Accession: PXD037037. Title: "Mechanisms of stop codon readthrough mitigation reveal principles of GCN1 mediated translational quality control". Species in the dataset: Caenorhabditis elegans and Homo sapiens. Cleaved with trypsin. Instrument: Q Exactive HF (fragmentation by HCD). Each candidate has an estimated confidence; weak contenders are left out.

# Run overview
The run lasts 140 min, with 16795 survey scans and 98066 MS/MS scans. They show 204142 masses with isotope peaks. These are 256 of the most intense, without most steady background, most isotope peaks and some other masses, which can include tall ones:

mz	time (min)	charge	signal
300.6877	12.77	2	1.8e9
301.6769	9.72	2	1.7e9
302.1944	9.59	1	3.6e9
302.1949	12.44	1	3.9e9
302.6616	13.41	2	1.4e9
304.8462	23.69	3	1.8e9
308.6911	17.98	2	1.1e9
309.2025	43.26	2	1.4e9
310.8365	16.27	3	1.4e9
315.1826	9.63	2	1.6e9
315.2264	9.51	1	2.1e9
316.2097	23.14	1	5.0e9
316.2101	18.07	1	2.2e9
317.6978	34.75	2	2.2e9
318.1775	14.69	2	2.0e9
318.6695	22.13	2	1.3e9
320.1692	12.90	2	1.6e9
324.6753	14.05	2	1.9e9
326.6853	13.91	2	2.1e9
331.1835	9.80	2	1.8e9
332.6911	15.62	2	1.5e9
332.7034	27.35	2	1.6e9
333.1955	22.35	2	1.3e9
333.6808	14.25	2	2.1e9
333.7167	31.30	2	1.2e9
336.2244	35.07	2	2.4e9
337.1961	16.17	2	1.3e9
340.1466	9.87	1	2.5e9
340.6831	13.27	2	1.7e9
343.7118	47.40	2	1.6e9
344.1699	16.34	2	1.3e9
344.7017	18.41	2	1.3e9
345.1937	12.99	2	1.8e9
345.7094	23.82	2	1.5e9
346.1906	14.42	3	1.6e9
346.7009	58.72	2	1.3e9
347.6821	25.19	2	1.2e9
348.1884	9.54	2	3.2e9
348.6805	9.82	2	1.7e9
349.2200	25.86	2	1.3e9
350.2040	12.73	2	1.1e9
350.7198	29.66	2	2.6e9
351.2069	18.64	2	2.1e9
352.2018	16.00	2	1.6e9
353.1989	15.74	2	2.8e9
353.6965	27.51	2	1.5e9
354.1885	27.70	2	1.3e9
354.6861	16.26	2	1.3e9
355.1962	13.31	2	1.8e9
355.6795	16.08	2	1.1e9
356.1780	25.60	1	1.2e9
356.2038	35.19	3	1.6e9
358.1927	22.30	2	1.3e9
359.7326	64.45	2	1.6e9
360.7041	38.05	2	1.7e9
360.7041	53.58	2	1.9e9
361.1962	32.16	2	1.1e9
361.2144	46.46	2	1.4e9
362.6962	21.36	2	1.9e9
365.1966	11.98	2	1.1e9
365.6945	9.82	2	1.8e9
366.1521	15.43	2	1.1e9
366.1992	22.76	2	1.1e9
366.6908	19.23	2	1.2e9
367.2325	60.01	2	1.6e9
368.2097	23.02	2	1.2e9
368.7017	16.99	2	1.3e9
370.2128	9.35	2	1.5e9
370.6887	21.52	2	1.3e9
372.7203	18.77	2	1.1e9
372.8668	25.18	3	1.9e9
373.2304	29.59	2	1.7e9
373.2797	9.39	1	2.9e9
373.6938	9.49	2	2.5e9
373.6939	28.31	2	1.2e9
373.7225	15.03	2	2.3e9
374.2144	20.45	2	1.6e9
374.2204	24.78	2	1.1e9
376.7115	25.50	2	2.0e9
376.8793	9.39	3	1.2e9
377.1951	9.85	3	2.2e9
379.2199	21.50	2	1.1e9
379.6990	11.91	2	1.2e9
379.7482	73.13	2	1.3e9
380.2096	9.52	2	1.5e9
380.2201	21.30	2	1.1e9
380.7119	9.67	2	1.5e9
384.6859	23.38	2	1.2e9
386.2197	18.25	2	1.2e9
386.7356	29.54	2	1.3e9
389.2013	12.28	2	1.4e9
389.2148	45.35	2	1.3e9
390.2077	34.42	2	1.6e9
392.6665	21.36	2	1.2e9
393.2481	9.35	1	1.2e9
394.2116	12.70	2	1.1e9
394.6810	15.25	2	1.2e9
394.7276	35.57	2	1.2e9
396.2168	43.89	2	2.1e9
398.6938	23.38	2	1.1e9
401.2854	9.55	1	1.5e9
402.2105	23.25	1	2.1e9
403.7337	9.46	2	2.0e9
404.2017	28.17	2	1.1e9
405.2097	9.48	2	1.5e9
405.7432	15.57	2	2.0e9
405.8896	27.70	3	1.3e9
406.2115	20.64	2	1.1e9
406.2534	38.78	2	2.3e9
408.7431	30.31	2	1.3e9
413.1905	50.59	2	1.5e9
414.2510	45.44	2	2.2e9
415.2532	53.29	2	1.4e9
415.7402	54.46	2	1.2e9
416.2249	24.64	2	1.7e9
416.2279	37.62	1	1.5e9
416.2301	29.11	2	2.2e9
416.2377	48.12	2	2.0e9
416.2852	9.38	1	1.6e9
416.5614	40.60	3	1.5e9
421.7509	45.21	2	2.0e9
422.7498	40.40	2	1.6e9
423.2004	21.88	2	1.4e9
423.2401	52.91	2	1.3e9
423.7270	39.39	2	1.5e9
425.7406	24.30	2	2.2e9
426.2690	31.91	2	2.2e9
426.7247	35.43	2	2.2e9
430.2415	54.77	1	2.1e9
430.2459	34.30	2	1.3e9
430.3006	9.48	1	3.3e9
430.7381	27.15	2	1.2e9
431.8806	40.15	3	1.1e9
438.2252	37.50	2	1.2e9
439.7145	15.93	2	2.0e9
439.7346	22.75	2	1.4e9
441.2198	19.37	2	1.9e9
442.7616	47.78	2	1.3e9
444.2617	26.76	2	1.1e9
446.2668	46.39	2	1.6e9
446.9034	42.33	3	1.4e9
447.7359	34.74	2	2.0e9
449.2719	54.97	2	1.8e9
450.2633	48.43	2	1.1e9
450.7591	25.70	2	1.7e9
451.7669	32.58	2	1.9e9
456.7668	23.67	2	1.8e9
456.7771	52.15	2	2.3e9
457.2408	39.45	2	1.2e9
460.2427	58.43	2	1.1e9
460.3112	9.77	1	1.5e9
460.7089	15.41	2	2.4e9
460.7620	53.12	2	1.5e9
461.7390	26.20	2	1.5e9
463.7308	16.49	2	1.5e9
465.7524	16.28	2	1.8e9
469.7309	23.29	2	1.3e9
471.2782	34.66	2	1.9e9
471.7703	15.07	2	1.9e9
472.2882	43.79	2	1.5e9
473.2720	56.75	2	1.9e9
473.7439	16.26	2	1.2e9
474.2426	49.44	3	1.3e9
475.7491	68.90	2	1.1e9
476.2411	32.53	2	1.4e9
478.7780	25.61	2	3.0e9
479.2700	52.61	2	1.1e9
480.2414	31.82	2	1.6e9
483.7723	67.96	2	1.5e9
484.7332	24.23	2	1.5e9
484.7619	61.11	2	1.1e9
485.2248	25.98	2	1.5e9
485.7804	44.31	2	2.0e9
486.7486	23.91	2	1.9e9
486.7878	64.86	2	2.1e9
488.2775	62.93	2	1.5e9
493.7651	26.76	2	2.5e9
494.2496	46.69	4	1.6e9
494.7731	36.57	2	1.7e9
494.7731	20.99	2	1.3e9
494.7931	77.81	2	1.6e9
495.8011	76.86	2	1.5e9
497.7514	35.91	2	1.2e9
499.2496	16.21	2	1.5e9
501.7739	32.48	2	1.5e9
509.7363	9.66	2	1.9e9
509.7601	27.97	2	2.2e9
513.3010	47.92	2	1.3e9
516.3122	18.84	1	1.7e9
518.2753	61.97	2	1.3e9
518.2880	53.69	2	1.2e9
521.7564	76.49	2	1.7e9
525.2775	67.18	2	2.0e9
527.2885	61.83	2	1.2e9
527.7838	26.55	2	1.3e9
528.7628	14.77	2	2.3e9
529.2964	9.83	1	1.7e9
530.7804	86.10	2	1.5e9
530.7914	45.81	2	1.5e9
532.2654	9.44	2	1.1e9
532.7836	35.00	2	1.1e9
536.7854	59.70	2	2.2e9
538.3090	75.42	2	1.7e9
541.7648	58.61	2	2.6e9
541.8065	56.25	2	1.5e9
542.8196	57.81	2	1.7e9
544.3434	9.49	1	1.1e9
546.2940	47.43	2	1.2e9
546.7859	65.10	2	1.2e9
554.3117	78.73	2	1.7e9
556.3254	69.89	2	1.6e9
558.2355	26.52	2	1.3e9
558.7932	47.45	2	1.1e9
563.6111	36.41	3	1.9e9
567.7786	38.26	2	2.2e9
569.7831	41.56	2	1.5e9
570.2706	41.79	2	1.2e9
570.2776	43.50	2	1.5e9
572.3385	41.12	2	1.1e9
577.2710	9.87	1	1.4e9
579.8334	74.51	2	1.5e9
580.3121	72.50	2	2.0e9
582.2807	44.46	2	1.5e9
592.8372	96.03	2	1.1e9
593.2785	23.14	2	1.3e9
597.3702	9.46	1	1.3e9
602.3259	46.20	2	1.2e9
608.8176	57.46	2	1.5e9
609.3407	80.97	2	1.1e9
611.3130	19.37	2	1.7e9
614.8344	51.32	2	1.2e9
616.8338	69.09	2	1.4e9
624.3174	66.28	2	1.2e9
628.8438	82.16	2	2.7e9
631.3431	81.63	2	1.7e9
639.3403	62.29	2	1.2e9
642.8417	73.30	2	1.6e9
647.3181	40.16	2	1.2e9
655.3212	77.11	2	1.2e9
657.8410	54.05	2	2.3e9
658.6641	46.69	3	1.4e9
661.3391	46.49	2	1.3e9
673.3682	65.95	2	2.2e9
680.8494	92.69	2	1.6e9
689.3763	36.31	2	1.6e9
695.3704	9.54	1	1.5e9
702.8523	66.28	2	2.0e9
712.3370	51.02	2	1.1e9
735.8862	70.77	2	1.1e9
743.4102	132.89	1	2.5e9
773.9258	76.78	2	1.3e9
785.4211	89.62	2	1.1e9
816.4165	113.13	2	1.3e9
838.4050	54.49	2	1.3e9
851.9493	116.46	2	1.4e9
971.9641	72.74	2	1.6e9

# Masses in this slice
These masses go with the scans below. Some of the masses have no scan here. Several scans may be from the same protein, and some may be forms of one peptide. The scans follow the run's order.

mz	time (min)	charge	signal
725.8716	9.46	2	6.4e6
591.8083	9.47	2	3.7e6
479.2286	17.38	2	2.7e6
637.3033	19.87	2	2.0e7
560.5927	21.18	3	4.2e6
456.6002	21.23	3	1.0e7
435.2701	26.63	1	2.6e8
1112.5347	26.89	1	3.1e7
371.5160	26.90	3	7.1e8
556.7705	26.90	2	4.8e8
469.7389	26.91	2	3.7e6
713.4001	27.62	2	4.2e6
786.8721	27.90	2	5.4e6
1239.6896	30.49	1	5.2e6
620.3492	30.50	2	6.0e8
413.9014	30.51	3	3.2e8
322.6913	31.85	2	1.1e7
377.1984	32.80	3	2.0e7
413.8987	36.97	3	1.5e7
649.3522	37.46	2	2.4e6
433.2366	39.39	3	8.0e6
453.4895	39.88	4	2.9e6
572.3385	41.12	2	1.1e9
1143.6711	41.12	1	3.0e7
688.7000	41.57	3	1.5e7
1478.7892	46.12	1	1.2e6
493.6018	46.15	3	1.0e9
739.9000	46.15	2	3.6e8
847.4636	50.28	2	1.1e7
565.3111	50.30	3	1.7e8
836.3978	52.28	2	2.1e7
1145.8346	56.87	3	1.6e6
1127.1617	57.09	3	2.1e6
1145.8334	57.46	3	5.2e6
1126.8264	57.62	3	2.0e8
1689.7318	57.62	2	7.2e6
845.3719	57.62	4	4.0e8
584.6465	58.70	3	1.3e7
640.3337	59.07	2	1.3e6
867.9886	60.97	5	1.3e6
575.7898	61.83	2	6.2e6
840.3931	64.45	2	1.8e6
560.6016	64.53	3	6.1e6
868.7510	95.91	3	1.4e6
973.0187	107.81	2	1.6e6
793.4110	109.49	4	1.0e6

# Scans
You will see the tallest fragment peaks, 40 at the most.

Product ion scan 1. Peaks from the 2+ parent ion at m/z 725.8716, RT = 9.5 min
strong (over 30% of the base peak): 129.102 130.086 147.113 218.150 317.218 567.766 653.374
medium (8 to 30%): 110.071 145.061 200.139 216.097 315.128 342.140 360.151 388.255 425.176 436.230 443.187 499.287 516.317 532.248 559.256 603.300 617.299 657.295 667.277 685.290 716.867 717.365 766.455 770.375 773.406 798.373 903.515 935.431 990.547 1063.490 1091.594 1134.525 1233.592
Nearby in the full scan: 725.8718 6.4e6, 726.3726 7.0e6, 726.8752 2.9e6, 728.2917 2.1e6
Match: GSNTTSHLHQAVAK, probability 99%
From: Cytochrome b-c1 complex subunit 2, mitochondrial (UQCRC2, P22695, Homo sapiens)
Marked peaks:
110.071: imm H
129.102: y1-H2O
130.086: y1-NH3
145.061: b2
147.113: y1
200.139: y2-H2O
216.097: internal-NT
218.150: y2
317.218: y3
342.140: b4-H2O
360.151: b4
388.255: y4
436.230: internal-HQAV
443.187: b5-H2O
499.287: y5-NH3
516.317: y5
532.248: b10²⁺
559.256: b11-NH3²⁺
567.766: b11²⁺
617.299: b12²⁺
653.374: y6
657.295: a7
667.277: b7-H2O
685.290: b7
716.867: precursor-H2O²⁺
717.365: precursor-NH3²⁺
766.455: y7
770.375: a8
798.373: b8
903.515: y8
935.431: b9
990.547: y9
1063.490: b10
1091.594: y10
1134.525: b11
1233.592: b12

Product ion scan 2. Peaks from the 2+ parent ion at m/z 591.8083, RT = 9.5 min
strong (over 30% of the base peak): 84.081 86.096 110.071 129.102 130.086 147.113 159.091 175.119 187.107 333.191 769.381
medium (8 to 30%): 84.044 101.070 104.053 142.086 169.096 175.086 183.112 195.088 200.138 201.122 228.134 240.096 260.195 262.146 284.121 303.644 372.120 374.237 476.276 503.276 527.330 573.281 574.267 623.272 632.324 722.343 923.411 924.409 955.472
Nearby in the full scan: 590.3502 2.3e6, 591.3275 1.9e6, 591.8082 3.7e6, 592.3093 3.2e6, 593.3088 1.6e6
Match: LNK[+58.0055]HEENLK, probability 75% or anything else, probability 25%
From: Large ribosomal subunit protein uL29 (RPL35, P42766, Homo sapiens), if the peptide is right
Marked peaks:
84.044: imm E-H2O
84.081: imm K-NH3
86.096: imm L/I
110.071: imm H
129.102: y1-H2O
130.086: y1-NH3
147.113: y1
200.138: a2
228.134: b2
260.195: y2
374.237: y3
503.276: y4
632.324: y5
769.381: y6
923.411: b7
924.409: b7 M+1
955.472: y7

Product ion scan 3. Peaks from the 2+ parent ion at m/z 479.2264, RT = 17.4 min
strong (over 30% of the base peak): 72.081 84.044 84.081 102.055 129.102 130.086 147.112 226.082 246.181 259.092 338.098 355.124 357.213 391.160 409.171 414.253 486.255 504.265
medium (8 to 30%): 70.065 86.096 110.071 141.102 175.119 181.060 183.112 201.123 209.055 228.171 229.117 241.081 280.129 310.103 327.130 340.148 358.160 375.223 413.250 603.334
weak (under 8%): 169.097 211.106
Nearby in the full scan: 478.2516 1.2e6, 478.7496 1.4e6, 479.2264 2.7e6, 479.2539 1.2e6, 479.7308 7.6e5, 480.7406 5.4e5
Match: E[-18.0106]NEVEEVK, probability 70% or ENE[-18.0106]VEEVK, probability 15%
The peaks do not settle the modification site.
From: SERPINE1 mRNA-binding protein 1 (SERBP1, Q8NC51, Homo sapiens)
Marked peaks for the leading candidate:
72.081: imm V
84.044: a1
84.081: imm K-NH3
102.055: imm E
129.102: y1-H2O
130.086: y1-NH3
147.112: y1
201.123: internal-EV-CO
209.055: b2-NH3
211.106: internal-EV-H2O
226.082: b2
228.171: y2-H2O
229.117: internal-EV
241.081: internal-EE-H2O
246.181: y2
259.092: internal-EE
327.130: a3
338.098: b3-NH3
340.148: internal-EVE-H2O
355.124: b3
357.213: y3-H2O
358.160: internal-EVE
375.223: y3
486.255: y4-H2O
504.265: y4
603.334: y5

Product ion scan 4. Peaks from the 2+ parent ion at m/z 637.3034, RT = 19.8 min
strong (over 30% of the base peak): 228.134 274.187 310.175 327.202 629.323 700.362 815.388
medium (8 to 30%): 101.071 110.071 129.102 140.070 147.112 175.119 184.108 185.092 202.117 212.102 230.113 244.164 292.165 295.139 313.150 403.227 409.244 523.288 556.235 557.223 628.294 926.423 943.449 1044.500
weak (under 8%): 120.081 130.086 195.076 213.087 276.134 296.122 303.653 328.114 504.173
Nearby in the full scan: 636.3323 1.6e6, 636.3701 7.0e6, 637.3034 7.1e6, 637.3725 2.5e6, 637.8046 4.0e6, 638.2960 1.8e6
Match: QTTQDAPEEVR, probability 99%
From: Spliceosome-associated protein CWC15 homolog (CWC15, Q9P013, Homo sapiens)
Marked peaks:
101.071: a1
175.119: y1
202.117: a2
212.102: b2-H2O
213.087: b2-NH3
230.113: b2
274.187: y2
313.150: b3-H2O
403.227: y3
556.235: b5-H2O
557.223: b5-NH3
628.294: precursor-H2O²⁺
629.323: y5
700.362: y6
815.388: y7
926.423: y8-NH3
943.449: y8
1044.500: y9

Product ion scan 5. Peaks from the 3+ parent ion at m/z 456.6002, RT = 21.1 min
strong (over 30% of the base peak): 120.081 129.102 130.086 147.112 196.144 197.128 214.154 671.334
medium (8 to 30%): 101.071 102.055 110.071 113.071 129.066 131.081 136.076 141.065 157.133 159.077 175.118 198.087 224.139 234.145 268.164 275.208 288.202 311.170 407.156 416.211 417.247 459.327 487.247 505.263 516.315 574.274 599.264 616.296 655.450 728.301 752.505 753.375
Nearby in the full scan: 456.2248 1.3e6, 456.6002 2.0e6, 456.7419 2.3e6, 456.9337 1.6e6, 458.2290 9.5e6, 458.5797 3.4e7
Match: KEETQPPVALKK, probability 90%
From: SERPINE1 mRNA-binding protein 1 (SERBP1, Q8NC51, Homo sapiens)
Marked peaks:
101.071: imm Q
102.055: imm E
129.102: y1-H2O
130.086: y1-NH3
147.112: y1
275.208: y2
459.327: y4
599.264: b5-NH3
616.296: b5
655.450: y6
752.505: y7

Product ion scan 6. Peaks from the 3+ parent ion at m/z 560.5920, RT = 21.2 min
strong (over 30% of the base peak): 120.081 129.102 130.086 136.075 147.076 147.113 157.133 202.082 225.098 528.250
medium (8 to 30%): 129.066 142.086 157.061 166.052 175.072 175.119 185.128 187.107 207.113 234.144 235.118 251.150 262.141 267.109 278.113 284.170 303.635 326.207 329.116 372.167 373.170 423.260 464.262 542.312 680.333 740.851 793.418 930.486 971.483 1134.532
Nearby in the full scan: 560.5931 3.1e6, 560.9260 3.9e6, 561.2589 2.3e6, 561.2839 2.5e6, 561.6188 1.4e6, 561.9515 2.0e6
Match: SSFSHYSGLK[+58.0055]HEDK, probability 35% or anything else, probability 65%
From: SERPINE1 mRNA-binding protein 1 (SERBP1, Q8NC51, Homo sapiens), if the peptide is right
Marked peaks:
120.081: imm F
129.102: y1-H2O
130.086: y1-NH3
136.075: imm Y
147.076: a2
147.113: y1
157.061: b2-H2O
175.072: b2
225.098: internal-SH
262.141: y2
267.109: internal-HE
372.167: internal-FSH
373.170: y3-H2O
528.250: y4
971.483: y8
1134.532: y9

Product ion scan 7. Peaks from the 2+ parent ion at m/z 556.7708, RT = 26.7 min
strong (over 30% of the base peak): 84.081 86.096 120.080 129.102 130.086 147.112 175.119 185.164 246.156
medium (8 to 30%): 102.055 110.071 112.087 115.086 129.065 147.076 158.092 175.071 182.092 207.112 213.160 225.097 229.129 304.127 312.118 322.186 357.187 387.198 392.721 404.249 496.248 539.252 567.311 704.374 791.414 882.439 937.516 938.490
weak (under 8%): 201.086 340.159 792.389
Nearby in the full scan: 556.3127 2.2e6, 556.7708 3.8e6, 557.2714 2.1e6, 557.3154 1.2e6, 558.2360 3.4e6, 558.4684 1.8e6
Match: SSFSHYSGLK, probability 99%
From: SERPINE1 mRNA-binding protein 1 (SERBP1, Q8NC51, Homo sapiens)
Marked peaks:
84.081: imm K-NH3
86.096: imm L/I
110.071: imm H
120.080: imm F
129.102: y1-H2O
130.086: y1-NH3
147.076: a2
147.112: y1
175.071: b2
225.097: internal-SH
304.127: b3-H2O
387.198: y7-H2O²⁺
404.249: y4
567.311: y5
704.374: y6

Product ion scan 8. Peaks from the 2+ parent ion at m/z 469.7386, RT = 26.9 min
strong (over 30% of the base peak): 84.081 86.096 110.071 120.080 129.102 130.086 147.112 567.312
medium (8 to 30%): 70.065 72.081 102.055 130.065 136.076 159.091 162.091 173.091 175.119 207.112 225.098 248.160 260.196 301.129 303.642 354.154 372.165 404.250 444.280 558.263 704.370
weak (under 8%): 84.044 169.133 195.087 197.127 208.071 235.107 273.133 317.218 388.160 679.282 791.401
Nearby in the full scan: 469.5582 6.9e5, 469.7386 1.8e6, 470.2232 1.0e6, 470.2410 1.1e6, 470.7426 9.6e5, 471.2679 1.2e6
Compared with scan 7, this peptide measures about 174.06 Da lighter. The two peak together, so the shorter may have broken off the longer in the ion source. Shared peaks include scan 7's y1, y4, y5 and y6.
Match: FSHYSGLK, probability 99%
From: SERPINE1 mRNA-binding protein 1 (SERBP1, Q8NC51, Homo sapiens)
Marked peaks:
84.081: imm K-NH3
86.096: imm L/I
110.071: imm H
120.080: imm F
129.102: y1-H2O
130.086: y1-NH3
136.076: imm Y
147.112: y1
207.112: a2
225.098: internal-SH
235.107: b2
260.196: y2
273.133: internal-HY-CO
301.129: internal-HY
317.218: y3
354.154: b3-H2O
372.165: b3
388.160: internal-SHY
404.250: y4
567.312: y5
679.282: b6
704.370: y6
791.401: y7

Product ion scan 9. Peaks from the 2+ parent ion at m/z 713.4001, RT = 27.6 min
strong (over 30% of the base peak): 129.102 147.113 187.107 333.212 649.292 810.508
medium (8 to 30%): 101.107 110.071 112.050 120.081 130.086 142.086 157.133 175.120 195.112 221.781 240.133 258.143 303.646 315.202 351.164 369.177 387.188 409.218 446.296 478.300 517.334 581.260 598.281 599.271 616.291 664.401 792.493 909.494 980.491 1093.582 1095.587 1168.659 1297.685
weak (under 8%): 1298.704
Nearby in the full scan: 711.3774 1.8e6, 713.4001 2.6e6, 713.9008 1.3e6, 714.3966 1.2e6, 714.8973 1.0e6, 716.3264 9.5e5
Against scan 5, the neutral mass is about 58.01 Da heavier. Recurring here: that scan's b5 and y1. Shifted by that mass: that scan's y2 to 333.212, y4 to 517.334, y7 to 810.508.
Match: KEETQPPVALK[+58.0055]K, probability 75% or anything else, probability 25%
From: SERPINE1 mRNA-binding protein 1 (SERBP1, Q8NC51, Homo sapiens), if the peptide is right
Marked peaks:
101.107: a1
129.102: y1-H2O
130.086: y1-NH3
147.113: y1
195.112: internal-PP
240.133: b2-H2O
258.143: b2
315.202: y2-H2O
333.212: y2
369.177: b3-H2O
387.188: b3
446.296: y3
478.300: internal-PPVAL
517.334: y4
598.281: b5-H2O
599.271: b5-NH3
616.291: b5
664.401: internal-PPVALK[+58.0055]
810.508: y7
980.491: b9
1093.582: b10
1168.659: y10
1297.685: y11

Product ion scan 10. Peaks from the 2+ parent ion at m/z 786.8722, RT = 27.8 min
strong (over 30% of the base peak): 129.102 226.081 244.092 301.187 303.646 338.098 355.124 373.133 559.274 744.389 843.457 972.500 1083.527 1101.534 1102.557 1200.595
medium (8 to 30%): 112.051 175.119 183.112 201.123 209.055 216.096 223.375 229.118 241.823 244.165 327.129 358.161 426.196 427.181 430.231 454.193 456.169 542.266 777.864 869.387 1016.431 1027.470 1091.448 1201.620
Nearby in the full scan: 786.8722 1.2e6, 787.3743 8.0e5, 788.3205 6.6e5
Match: ENEVEEVK[+57.0215]EEGPK, probability 75% or anything else, probability 25%
From: SERPINE1 mRNA-binding protein 1 (SERBP1, Q8NC51, Homo sapiens), if the peptide is right
Marked peaks:
129.102: y1-H2O
201.123: internal-EV-CO
216.096: a2
226.081: b2-H2O
229.118: internal-EV
244.092: b2
244.165: y2
301.187: y3
355.124: b3-H2O
358.161: internal-EVE
373.133: b3
430.231: y4
454.193: b4-H2O
542.266: y9-H2O²⁺
559.274: y5
744.389: y6
777.864: precursor-H2O²⁺
843.457: y7
972.500: y8
1083.527: y9-H2O
1101.534: y9
1200.595: y10

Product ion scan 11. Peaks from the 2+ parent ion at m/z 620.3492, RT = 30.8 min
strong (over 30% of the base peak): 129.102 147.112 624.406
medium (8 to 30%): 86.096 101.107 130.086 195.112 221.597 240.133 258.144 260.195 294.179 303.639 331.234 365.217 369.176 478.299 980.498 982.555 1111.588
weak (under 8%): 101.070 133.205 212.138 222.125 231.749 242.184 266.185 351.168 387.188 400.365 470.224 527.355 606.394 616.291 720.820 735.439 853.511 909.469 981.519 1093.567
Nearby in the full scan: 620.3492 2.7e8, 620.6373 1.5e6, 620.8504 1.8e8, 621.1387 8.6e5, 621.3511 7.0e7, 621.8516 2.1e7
Compared with scan 5, this peptide measures about 128.09 Da lighter. Shared peaks include that scan's b5 and y1. Shifted by that mass: that scan's y4 to 331.234 (y3 here), y6 to 527.355 (y5 here), y7 to 624.406 (y6 here).
Match: KEETQPPVALK, probability 99%
From: SERPINE1 mRNA-binding protein 1 (SERBP1, Q8NC51, Homo sapiens)
Marked peaks:
86.096: imm L/I
101.070: imm Q
101.107: a1
129.102: y1-H2O
130.086: y1-NH3
147.112: y1
195.112: internal-PP
240.133: b2-H2O
242.184: y2-H2O
258.144: b2
260.195: y2
294.179: internal-PPV
331.234: y3
365.217: internal-PPVA
369.176: b3-H2O
387.188: b3
470.224: b4-H2O
478.299: internal-PPVAL
527.355: y5
616.291: b5
624.406: y6
735.439: y7-NH3
853.511: y8
909.469: b8
980.498: b9
982.555: y9
1093.567: b10
1111.588: y10

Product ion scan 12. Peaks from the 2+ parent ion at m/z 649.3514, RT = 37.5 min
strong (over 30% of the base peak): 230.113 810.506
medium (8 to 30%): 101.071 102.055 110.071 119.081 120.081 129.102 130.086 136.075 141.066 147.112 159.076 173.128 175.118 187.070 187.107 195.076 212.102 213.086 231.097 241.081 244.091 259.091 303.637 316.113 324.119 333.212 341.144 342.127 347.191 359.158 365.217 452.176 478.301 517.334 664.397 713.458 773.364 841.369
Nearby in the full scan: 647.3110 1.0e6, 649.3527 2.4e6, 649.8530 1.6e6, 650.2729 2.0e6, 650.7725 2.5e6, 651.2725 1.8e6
Match: EETQPPVALK[+58.0055]K, probability 75% or anything else, probability 25%
From: SERPINE1 mRNA-binding protein 1 (SERBP1, Q8NC51, Homo sapiens), if the peptide is right
Marked peaks:
101.071: imm Q
102.055: a1
129.102: y1-H2O
130.086: y1-NH3
147.112: y1
212.102: internal-TQ-H2O
230.113: internal-TQ
231.097: a2
241.081: b2-H2O
259.091: b2
333.212: y2
341.144: internal-ETQ-H2O
342.127: b3-H2O
359.158: internal-ETQ
365.217: internal-PPVA
478.301: internal-PPVAL
517.334: y4
664.397: internal-PPVALK[+58.0055]
713.458: y6
810.506: y7

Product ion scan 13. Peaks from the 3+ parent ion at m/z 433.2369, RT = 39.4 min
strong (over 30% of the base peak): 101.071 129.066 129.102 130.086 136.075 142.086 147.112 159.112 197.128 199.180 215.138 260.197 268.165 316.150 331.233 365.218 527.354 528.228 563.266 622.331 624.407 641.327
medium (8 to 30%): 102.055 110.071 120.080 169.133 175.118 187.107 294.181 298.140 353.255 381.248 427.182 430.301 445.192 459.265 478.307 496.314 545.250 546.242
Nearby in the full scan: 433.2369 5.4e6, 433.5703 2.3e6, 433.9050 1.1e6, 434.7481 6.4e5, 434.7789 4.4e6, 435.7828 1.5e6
Against scan 11, the neutral mass is about 58.01 Da heavier. Recurring here: that scan's y1, y2, y3, y5 and y6. Moved by the same mass: that scan's b2 to 316.150, b3 to 445.192.
Match: K[+58.0055]EETQPPVALK, probability 75% or anything else, probability 25%
From: SERPINE1 mRNA-binding protein 1 (SERBP1, Q8NC51, Homo sapiens), if the peptide is right
Marked peaks:
101.071: imm Q
102.055: imm E
129.102: y1-H2O
130.086: y1-NH3
147.112: y1
159.112: a1
169.133: internal-PV-CO
197.128: internal-PV
260.197: y2
268.165: internal-PVA
294.181: internal-PPV
298.140: b2-H2O
316.150: b2
331.233: y3
365.218: internal-PPVA
381.248: internal-PVAL
427.182: b3-H2O
430.301: y4
445.192: b3
527.354: y5
528.228: b4-H2O
546.242: b4
624.407: y6

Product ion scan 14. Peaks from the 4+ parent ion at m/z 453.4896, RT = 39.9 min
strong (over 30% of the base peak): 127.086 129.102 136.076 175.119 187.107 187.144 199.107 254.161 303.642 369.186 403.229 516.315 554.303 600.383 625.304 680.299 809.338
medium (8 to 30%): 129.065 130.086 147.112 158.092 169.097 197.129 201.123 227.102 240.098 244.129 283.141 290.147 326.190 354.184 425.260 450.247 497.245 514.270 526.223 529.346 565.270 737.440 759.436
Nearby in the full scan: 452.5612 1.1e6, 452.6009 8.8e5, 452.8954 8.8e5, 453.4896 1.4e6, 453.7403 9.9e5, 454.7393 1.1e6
Match: RPDQQLQGEGK[+58.0055]IIDR, probability 75% or anything else, probability 25%
From: SERPINE1 mRNA-binding protein 1 (SERBP1, Q8NC51, Homo sapiens), if the peptide is right
Marked peaks:
158.092: y1-NH3
175.119: y1
254.161: b2
290.147: y2
369.186: b3
403.229: y3
497.245: b4
516.315: y4
625.304: b5
759.436: y6

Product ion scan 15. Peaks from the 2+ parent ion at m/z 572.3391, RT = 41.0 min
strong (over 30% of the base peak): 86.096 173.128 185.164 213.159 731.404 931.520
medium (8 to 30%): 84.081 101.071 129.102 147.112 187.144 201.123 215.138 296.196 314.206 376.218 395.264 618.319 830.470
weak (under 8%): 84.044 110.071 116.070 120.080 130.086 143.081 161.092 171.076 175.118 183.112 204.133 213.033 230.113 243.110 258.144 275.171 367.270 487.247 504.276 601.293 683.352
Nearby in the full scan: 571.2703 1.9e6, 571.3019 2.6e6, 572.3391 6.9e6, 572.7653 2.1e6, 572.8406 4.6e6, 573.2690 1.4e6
Match: VLTVINQTQK, probability 99%
From: Large ribosomal subunit protein uL29 (RPL35, P42766, Homo sapiens)
Marked peaks:
84.044: imm Q-NH3
84.081: imm K-NH3
86.096: imm L/I
101.071: imm Q
129.102: y1-H2O
130.086: y1-NH3
147.112: y1
173.128: internal-TV-CO
183.112: internal-TV-H2O
185.164: a2
187.144: internal-LT-CO
201.123: internal-TV
213.159: b2
215.138: internal-LT
230.113: internal-QT
243.110: internal-NQ
258.144: y2-NH3
275.171: y2
296.196: b3-H2O
314.206: b3
376.218: y3
395.264: b4-H2O
487.247: y4-NH3
504.276: y4
601.293: y5-NH3
618.319: y5
731.404: y6
830.470: y7
931.520: y8

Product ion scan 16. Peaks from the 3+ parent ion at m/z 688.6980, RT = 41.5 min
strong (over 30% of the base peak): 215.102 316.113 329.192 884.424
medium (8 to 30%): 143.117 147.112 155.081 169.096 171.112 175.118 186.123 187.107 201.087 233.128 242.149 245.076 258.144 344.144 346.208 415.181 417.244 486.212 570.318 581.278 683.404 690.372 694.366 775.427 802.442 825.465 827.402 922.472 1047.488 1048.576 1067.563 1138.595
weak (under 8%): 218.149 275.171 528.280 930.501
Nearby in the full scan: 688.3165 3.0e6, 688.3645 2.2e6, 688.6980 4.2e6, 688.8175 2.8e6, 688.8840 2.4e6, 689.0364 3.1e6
Match: VDEAVAVLQAHQAK[+58.0055]EAAQK, probability 35% or anything else, probability 65%
From: Polyadenylate-binding protein 1 (PABPC1, P11940, Homo sapiens), if the peptide is right
Marked peaks:
147.112: y1
187.107: a2
215.102: b2
242.149: internal-AVA
258.144: y2-NH3
275.171: y2
316.113: internal-DEA
344.144: b3
346.208: y3
415.181: b4
417.244: y4
528.280: y5-H2O

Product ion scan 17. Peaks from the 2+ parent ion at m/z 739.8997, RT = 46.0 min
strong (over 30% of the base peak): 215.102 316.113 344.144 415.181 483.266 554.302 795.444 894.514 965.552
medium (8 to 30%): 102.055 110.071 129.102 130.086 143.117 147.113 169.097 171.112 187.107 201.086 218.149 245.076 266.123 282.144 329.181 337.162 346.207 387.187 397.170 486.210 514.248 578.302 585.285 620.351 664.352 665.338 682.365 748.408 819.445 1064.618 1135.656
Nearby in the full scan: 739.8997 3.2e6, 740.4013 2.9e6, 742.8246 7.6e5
Match: VDEAVAVLQAHQAK, probability 99%
From: Polyadenylate-binding protein 1 (PABPC1, P11940, Homo sapiens) (or a close relative)
Marked peaks:
102.055: imm E
110.071: imm H
129.102: y1-H2O
130.086: y1-NH3
143.117: internal-AV-CO
147.113: y1
171.112: internal-AV
187.107: a2
201.086: internal-EA
215.102: b2
218.149: y2
245.076: internal-DE
266.123: internal-HQ
316.113: internal-DEA
329.181: y3-NH3
337.162: internal-QAH
344.144: b3
346.207: y3
387.187: a4
397.170: b4-H2O
415.181: b4
483.266: y4
514.248: b5
554.302: y5
585.285: b6
665.338: y6-NH3
682.365: y6
795.444: y7
894.514: y8
965.552: y9
1064.618: y10
1135.656: y11

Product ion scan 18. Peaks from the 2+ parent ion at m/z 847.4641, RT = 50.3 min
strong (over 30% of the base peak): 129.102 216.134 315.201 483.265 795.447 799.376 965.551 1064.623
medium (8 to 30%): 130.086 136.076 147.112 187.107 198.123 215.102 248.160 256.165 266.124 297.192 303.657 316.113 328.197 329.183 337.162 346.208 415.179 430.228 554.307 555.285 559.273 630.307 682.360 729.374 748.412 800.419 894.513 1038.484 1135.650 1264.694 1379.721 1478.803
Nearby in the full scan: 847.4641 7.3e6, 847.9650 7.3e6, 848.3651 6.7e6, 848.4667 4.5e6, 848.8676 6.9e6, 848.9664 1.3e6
Against scan 17, the neutral mass is about 215.13 Da heavier. Recurring here: that scan's y4, y5, y6, y7, y8, y9, y10 and y11. Moved by the same mass: scan 17's b2 to 430.228 (b4 here), b3 to 559.273 (b5 here), b4 to 630.307 (b6 here), b5 to 729.374 (b7 here), b6 to 800.419 (b8 here).
Match: SKVDEAVAVLQAHQAK, probability 99%
From: Polyadenylate-binding protein 1 (PABPC1, P11940, Homo sapiens) (or a close relative)
Marked peaks:
129.102: y1-H2O
130.086: y1-NH3
147.112: y1
187.107: internal-VD-CO
198.123: b2-H2O
215.102: internal-VD
216.134: b2
266.124: internal-HQ
297.192: b3-H2O
315.201: b3
316.113: internal-DEA
328.197: y3-H2O
329.183: y3-NH3
337.162: internal-QAH
346.208: y3
415.179: internal-VDEA
430.228: b4
483.265: y4
554.307: y5
559.273: b5
630.307: b6
682.360: y6
729.374: b7
795.447: y7
800.419: b8
894.513: y8
965.551: y9
1064.623: y10
1135.650: y11
1264.694: y12
1379.721: y13
1478.803: y14

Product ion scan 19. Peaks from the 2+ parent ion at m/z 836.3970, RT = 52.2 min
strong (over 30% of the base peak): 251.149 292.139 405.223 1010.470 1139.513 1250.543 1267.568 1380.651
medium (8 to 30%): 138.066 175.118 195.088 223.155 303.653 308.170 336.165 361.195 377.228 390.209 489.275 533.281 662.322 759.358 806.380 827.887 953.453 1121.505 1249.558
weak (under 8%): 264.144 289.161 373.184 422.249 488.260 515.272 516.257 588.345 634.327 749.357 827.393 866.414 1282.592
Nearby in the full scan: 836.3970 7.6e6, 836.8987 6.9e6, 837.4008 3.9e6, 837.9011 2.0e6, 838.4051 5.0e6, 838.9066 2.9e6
Match: unidentified

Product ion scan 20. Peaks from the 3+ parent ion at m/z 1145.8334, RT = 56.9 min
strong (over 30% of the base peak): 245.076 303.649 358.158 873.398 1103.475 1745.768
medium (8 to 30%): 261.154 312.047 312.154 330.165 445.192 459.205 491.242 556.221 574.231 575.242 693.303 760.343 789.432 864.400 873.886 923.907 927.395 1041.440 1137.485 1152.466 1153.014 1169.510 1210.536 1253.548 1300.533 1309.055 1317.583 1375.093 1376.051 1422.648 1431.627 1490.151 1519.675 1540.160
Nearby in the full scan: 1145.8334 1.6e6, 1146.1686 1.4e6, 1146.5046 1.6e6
Match: DELTDLDQSNVTEETPEGEEH[+57.0215]HPVADTENK, probability 15% or DELTDLDQSNVTEETPEGEEHH[+57.0215]PVADTENK, probability 15% or anything else, probability 70%
The peaks do not settle the modification site.
From: a variant or close relative of SERPINE1 mRNA-binding protein 1 (SERBP1, Q8NC51, Homo sapiens), if the peptide is right
Marked peaks for the leading candidate:
245.076: b2
261.154: y2
330.165: a3
358.158: b3
445.192: internal-TDLD
459.205: b4
491.242: y4
556.221: b5-H2O
574.231: b5
760.343: y13²⁺
864.400: y15-H2O²⁺
873.398: y15²⁺
923.907: y16²⁺
1103.475: y19²⁺
1153.014: y20²⁺
1253.548: y22²⁺
1309.055: y23-NH3²⁺
1317.583: y23²⁺
1375.093: y24²⁺
1422.648: y25-H2O²⁺
1431.627: y25²⁺
1519.675: y13
1745.768: y15

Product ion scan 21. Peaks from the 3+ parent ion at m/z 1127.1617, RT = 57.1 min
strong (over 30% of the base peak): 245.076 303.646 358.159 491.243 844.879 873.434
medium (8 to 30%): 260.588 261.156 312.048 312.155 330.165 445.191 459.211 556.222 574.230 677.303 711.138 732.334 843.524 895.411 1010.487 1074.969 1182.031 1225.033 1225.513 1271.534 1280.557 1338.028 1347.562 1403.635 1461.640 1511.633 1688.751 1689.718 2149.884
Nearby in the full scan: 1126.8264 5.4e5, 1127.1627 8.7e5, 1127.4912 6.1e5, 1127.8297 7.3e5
Match: DELTDLDQSNVTEETPEGEEHHPVADTENK as its M+1 isotope, probability 80% or anything else, probability 20%
From: a variant or close relative of SERPINE1 mRNA-binding protein 1 (SERBP1, Q8NC51, Homo sapiens), if the peptide is right
Marked peaks:
245.076: b2
261.156: y2
303.646: y5²⁺
330.165: a3
358.159: b3
445.191: internal-TDLD
459.211: b4
491.243: y4
556.222: b5-H2O
574.230: b5
677.303: y6
844.879: y15²⁺
873.434: y8
895.411: y16²⁺
1010.487: y9
1074.969: y19²⁺
1225.033: y22²⁺
1280.557: y23-NH3²⁺
1688.751: y15

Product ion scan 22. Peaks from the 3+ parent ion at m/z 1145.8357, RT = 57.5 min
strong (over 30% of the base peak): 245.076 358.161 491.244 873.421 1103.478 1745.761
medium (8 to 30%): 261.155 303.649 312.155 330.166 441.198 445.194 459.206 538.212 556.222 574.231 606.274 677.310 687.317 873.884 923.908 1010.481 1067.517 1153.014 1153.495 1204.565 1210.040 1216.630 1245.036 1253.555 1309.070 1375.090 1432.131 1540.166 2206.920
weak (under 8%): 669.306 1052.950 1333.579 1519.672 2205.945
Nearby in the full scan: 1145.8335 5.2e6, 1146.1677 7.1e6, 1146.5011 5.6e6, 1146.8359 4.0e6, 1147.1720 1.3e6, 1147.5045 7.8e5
Match: DELTDLDQSNVTEETPEGEEH[+57.0215]HPVADTENK, probability 40% or DELTDLDQSNVTEETPEGEEHH[+57.0215]PVADTENK, probability 30% or anything else, probability 30%
The peaks do not settle the modification site.
From: a variant or close relative of SERPINE1 mRNA-binding protein 1 (SERBP1, Q8NC51, Homo sapiens), if the peptide is right
Marked peaks for the leading candidate:
245.076: b2
261.155: y2
330.166: a3
358.161: b3
441.198: b4-H2O
445.194: internal-TDLD
459.206: b4
491.244: y4
556.222: b5-H2O
574.231: b5
606.274: y5
669.306: b6-H2O
677.310: y6
687.317: b6
873.421: y8
923.908: y16²⁺
1010.481: y9
1052.950: y18²⁺
1103.478: y19²⁺
1153.014: y20²⁺
1204.565: y10
1210.040: y21²⁺
1245.036: y22-NH3²⁺
1253.555: y22²⁺
1309.070: y23-NH3²⁺
1375.090: y24²⁺
1519.672: y13
1745.761: y15
2205.945: y19

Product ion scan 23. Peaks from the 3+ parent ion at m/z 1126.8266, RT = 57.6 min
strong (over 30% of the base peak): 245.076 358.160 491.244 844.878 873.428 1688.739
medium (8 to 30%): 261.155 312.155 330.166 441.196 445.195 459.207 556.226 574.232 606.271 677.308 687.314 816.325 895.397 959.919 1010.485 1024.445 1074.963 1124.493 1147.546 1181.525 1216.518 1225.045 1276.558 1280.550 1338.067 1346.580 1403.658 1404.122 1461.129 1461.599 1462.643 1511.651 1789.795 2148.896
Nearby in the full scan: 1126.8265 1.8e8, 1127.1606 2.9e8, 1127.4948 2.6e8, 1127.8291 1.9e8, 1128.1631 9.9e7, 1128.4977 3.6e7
Match: DELTDLDQSNVTEETPEGEEHHPVADTENK, probability 99%
From: a variant or close relative of SERPINE1 mRNA-binding protein 1 (SERBP1, Q8NC51, Homo sapiens)
Marked peaks:
245.076: b2
261.155: y2
330.166: a3
358.160: b3
441.196: b4-H2O
445.195: internal-TDLD
459.207: b4
491.244: y4
556.226: b5-H2O
574.232: b5
606.271: y5
677.308: y6
687.314: b6
844.878: y15²⁺
873.428: y8
895.397: y16²⁺
959.919: y17²⁺
1010.485: y9
1024.445: y18²⁺
1074.963: y19²⁺
1124.493: y20²⁺
1147.546: y10
1181.525: y21²⁺
1216.518: y22-NH3²⁺
1225.045: y22²⁺
1280.550: y23-NH3²⁺
1338.067: y24-NH3²⁺
1346.580: y24²⁺
1462.643: y13
1688.739: y15
1789.795: y16

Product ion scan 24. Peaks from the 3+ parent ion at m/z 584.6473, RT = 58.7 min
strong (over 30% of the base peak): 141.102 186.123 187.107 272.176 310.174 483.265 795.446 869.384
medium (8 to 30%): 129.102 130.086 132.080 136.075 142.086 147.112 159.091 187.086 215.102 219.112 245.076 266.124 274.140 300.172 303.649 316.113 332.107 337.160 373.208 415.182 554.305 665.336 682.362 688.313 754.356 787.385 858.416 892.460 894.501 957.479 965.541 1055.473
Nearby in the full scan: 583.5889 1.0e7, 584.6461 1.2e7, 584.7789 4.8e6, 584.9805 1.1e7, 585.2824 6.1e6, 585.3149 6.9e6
Against scan 18, the neutral mass is about 58.01 Da heavier. The peaks in common include scan 18's y1, y4, y5, y6, y7, y8 and y9. Shifted by that mass: scan 18's b2 to 274.140, b3 to 373.208, b6 to 688.313, b7 to 787.385, b8 to 858.416.
Match: SK[+58.0055]VDEAVAVLQAHQAK, probability 75% or anything else, probability 25%
From: Polyadenylate-binding protein 1 (PABPC1, P11940, Homo sapiens) (or a close relative), if the peptide is right
Marked peaks:
129.102: y1-H2O
130.086: y1-NH3
147.112: y1
187.107: b3²⁺
215.102: internal-VD
245.076: internal-DE
266.124: internal-HQ
274.140: b2
316.113: internal-DEA
337.160: internal-QAH
373.208: b3
415.182: internal-VDEA
483.265: y4
554.305: y5
665.336: y6-NH3
682.362: y6
688.313: b6
787.385: b7
795.446: y7
858.416: b8
894.501: y8
957.479: b9
965.541: y9

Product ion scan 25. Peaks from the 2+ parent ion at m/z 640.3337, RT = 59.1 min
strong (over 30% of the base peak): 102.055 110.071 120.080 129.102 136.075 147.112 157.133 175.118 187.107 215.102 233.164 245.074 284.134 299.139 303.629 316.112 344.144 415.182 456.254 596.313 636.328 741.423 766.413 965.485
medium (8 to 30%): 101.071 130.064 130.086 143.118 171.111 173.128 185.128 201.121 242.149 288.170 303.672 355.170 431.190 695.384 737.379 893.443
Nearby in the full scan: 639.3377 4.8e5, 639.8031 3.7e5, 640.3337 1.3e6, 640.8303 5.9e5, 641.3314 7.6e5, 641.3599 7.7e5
Compared with scan 17, this peptide measures about 199.13 Da lighter. Shared peaks include scan 17's b2, b3 and b4. Shifted by that mass: that scan's y4 to 284.134 (y2 here), y5 to 355.170 (y3 here), y7 to 596.313 (y5 here), y8 to 695.384 (y6 here), y9 to 766.413 (y7 here).
Match: VDEAVAVLQAHQ, probability 99%
From: Polyadenylate-binding protein 1 (PABPC1, P11940, Homo sapiens) (or a close relative)
Marked peaks:
101.071: imm Q
102.055: imm E
110.071: imm H
187.107: a2
215.102: b2
242.149: internal-AVA
284.134: y2
316.112: internal-DEA
344.144: b3
355.170: y3
415.182: b4
596.313: y5
695.384: y6
766.413: y7

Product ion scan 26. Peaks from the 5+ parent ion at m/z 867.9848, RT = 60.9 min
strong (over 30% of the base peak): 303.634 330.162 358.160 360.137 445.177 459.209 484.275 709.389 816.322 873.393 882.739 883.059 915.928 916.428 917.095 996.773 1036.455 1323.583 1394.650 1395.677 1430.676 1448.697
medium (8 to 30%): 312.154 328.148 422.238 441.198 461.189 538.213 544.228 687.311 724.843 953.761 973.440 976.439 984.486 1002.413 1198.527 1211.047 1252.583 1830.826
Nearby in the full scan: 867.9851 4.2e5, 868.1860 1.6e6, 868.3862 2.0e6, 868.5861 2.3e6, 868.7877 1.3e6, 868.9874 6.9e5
Match: DELTDLDQSNVTEETPEGEEHHPVADTENKEN[+0.9840]EVEEVK, probability 45% or DELTDLDQSNVTEETPEGEEHHPVADTEN[+0.9840]KENEVEEVK, probability 5% or anything else, probability 50%
The peaks do not settle the modification site.
From: a variant or close relative of SERPINE1 mRNA-binding protein 1 (SERBP1, Q8NC51, Homo sapiens), if the peptide is right
Marked peaks for the leading candidate:
328.148: internal-ETP
330.162: a3
358.160: b3
360.137: internal-TEE
441.198: b4-H2O
459.209: b4
461.189: internal-TEET
687.311: b6
724.843: y12²⁺
882.739: y23³⁺
915.928: y16²⁺
916.428: y24³⁺
976.439: y8
1323.583: y23²⁺
1430.676: y12-H2O
1448.697: y12
1830.826: y16

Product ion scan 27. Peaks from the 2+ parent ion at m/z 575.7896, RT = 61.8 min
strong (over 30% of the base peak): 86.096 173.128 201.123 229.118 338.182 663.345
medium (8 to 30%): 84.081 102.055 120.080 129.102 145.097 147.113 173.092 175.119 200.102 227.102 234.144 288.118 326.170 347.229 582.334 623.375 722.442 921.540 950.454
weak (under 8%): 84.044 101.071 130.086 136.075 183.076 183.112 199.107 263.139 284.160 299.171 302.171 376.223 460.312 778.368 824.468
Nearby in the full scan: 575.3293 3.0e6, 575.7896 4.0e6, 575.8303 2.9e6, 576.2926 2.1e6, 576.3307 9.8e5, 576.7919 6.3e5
Match: SITADPLDYR, probability 99%
From: Nuclear pore complex protein Nup98-Nup96 (NUP98, P52948, Homo sapiens)
Marked peaks:
86.096: imm L/I
136.075: imm Y
145.097: internal-TA-CO
173.092: internal-TA
173.128: a2
175.119: y1
183.112: b2-H2O
201.123: b2
284.160: b3-H2O
288.118: internal-TAD
302.171: b3
326.170: internal-DPL
338.182: y2
663.345: y5
778.368: y6
950.454: y8
Apparently also in the isolation window: VEAQVYILSK (2+, m/z 575.33): y1 147.113, b2 229.118, y2 234.144, y3 347.229, y4 460.312, y5 623.375, y6 722.442, y8 921.540

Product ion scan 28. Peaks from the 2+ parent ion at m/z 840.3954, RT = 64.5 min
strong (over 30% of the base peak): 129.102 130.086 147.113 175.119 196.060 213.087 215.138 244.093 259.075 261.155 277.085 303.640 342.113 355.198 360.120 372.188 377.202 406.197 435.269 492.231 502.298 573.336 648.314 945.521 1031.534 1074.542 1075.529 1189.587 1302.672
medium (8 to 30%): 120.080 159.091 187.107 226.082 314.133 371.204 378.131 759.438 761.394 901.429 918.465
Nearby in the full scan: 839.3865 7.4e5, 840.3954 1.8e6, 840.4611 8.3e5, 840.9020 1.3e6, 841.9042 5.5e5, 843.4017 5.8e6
Match: EM[+15.9949]TLDEWK[+58.0055]AIQNK, probability 75% or anything else, probability 25%
From: SERPINE1 mRNA-binding protein 1 (SERBP1, Q8NC51, Homo sapiens), if the peptide is right
Marked peaks:
129.102: y1-H2O
130.086: y1-NH3
147.113: y1
159.091: imm W
213.087: b2-CH4SO
215.138: internal-TL
259.075: b2-H2O
261.155: y2
277.085: b2
314.133: b3-CH4SO
360.120: b3-H2O
371.204: y3-H2O
372.188: y3-NH3
378.131: b3
502.298: y4
573.336: y5
759.438: y6
945.521: y7
1189.587: y9
1302.672: y10

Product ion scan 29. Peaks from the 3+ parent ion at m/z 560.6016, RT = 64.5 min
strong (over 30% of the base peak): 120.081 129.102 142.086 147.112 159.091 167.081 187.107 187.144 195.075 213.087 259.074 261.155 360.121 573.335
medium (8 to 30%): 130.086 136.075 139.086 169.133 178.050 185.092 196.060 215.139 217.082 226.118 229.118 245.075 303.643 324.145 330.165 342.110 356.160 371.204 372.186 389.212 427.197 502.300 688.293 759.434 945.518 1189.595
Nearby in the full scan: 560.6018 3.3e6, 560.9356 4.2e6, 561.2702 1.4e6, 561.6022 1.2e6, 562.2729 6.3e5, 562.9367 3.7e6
Match: EM[+15.9949]TLDEWK[+58.0055]AIQNK, probability 75% or anything else, probability 25%
From: SERPINE1 mRNA-binding protein 1 (SERBP1, Q8NC51, Homo sapiens), if the peptide is right
Marked peaks:
129.102: y1-H2O
130.086: y1-NH3
147.112: y1
159.091: imm W
213.087: b2-CH4SO
259.074: b2-H2O
261.155: y2
330.165: internal-TLD
360.121: b3-H2O
371.204: y3-H2O
372.186: y3-NH3
389.212: y3
502.300: y4
573.335: y5
759.434: y6
945.518: y7
1189.595: y9

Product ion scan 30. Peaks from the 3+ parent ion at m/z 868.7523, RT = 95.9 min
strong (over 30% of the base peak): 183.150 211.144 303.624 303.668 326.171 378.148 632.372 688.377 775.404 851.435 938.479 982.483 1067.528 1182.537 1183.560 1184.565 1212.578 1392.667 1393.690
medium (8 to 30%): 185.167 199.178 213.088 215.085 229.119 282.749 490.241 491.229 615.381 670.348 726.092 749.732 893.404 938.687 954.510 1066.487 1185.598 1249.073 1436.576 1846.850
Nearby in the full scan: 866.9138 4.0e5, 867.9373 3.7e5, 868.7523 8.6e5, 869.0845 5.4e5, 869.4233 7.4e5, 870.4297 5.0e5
Match: RGFEVVYMTEPIDEYC[+57.0215]VQQLK, probability 99%
From: Heat shock protein HSP 90-beta (HSP90AB1, P08238, Homo sapiens)
Marked peaks:
183.150: internal-PI-CO
211.144: internal-PI
229.119: internal-EV
326.171: internal-PID
490.241: b4
615.381: y5
688.377: b6
775.404: y6
851.435: b7
938.479: y7
982.483: b8
1066.487: b9-NH3
1067.528: y8
1182.537: y9
1212.578: b10
1392.667: y11

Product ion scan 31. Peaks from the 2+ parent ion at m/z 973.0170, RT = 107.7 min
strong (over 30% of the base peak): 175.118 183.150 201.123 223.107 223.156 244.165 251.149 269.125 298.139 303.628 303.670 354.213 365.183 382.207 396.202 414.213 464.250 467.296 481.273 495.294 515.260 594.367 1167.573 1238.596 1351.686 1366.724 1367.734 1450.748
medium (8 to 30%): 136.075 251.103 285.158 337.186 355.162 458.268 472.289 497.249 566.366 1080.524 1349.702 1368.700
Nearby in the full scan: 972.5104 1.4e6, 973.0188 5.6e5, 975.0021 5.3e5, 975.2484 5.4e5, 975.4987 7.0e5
Match: unknown

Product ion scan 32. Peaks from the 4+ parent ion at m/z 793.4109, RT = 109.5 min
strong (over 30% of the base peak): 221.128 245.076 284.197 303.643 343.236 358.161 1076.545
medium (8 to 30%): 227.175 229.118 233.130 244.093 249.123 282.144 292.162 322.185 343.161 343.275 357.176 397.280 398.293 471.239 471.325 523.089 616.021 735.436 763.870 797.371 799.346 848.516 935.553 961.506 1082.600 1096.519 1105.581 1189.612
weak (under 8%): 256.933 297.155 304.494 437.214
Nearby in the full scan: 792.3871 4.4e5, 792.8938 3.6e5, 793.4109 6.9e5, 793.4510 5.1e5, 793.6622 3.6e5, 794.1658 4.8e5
Match: not identified

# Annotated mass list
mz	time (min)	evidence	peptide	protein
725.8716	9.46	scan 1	GSNTTSHLHQAVAK	UQCRC2
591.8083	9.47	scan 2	LNK[+58.0055]HEENLK (uncertain)	RPL35, if the peptide is right
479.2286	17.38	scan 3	E[-18.0106]NEVEEVK (site uncertain)	SERBP1
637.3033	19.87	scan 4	QTTQDAPEEVR	CWC15
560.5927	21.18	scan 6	SSFSHYSGLK[+58.0055]HEDK (only a guess)	SERBP1, if the peptide is right
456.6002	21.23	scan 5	KEETQPPVALKK	SERBP1
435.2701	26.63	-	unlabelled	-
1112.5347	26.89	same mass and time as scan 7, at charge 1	SSFSHYSGLK	SERBP1
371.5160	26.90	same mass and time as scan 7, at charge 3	SSFSHYSGLK	SERBP1
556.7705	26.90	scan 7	SSFSHYSGLK	SERBP1
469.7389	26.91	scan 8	FSHYSGLK	SERBP1
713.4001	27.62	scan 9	KEETQPPVALK[+58.0055]K (uncertain)	SERBP1, if the peptide is right
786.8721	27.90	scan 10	ENEVEEVK[+57.0215]EEGPK (uncertain)	SERBP1, if the peptide is right
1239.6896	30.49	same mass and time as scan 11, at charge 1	KEETQPPVALK	SERBP1
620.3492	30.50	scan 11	KEETQPPVALK	SERBP1
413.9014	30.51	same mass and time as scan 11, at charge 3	KEETQPPVALK	SERBP1
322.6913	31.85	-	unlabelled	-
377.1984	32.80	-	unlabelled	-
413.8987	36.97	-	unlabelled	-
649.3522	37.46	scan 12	EETQPPVALK[+58.0055]K (uncertain)	SERBP1, if the peptide is right
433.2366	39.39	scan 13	K[+58.0055]EETQPPVALK (uncertain)	SERBP1, if the peptide is right
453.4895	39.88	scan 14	RPDQQLQGEGK[+58.0055]IIDR (uncertain)	SERBP1, if the peptide is right
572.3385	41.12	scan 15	VLTVINQTQK	RPL35
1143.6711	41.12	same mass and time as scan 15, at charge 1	VLTVINQTQK	RPL35
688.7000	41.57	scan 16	VDEAVAVLQAHQAK[+58.0055]EAAQK (only a guess)	PABPC1, if the peptide is right
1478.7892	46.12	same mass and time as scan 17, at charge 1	VDEAVAVLQAHQAK	PABPC1 (or a close relative)
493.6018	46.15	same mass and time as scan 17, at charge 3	VDEAVAVLQAHQAK	PABPC1 (or a close relative)
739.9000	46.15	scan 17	VDEAVAVLQAHQAK	PABPC1 (or a close relative)
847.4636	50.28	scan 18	SKVDEAVAVLQAHQAK	PABPC1 (or a close relative)
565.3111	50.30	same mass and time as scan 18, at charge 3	SKVDEAVAVLQAHQAK	PABPC1 (or a close relative)
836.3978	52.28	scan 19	unlabelled	-
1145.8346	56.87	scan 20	DELTDLDQSNVTEETPEGEEH[+57.0215]HPVADTENK (only a guess)	a variant or close relative of SERBP1, if the peptide is right
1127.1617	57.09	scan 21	DELTDLDQSNVTEETPEGEEHHPVADTENK as its M+1 isotope (uncertain)	a variant or close relative of SERBP1, if the peptide is right
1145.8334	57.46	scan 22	DELTDLDQSNVTEETPEGEEH[+57.0215]HPVADTENK (only a guess)	a variant or close relative of SERBP1, if the peptide is right
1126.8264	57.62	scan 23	DELTDLDQSNVTEETPEGEEHHPVADTENK	a variant or close relative of SERBP1
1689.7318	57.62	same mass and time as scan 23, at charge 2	DELTDLDQSNVTEETPEGEEHHPVADTENK	a variant or close relative of SERBP1
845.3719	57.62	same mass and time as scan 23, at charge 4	DELTDLDQSNVTEETPEGEEHHPVADTENK	a variant or close relative of SERBP1
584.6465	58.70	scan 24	SK[+58.0055]VDEAVAVLQAHQAK (uncertain)	PABPC1 (or a close relative), if the peptide is right
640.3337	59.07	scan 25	VDEAVAVLQAHQ	PABPC1 (or a close relative)
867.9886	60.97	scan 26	DELTDLDQSNVTEETPEGEEHHPVADTENKEN[+0.9840]EVEEVK (only a guess)	a variant or close relative of SERBP1, if the peptide is right
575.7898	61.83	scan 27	SITADPLDYR	NUP98
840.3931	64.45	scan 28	EM[+15.9949]TLDEWK[+58.0055]AIQNK (uncertain)	SERBP1, if the peptide is right
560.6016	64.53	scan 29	EM[+15.9949]TLDEWK[+58.0055]AIQNK (uncertain)	SERBP1, if the peptide is right
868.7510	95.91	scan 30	RGFEVVYMTEPIDEYC[+57.0215]VQQLK	HSP90AB1
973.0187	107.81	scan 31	unlabelled	-
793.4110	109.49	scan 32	unlabelled	-

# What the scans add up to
- Scans 3, 5, 7, 8, 11 and 23: 6 peptides of SERPINE1 mRNA-binding protein 1 (SERBP1, Q8NC51, Homo sapiens) or of its close relatives. Scans 6, 9, 10, 12, 13, 14, 20, 21, 22, 26, 28 and 29 may belong here too.
- Scans 17, 18 and 25: 3 peptides of Polyadenylate-binding protein 1 (PABPC1, P11940, Homo sapiens). These scans cover residues 605-620 of its 636 residues. Each could also come from a close relative. Scans 16 and 24 may belong here too.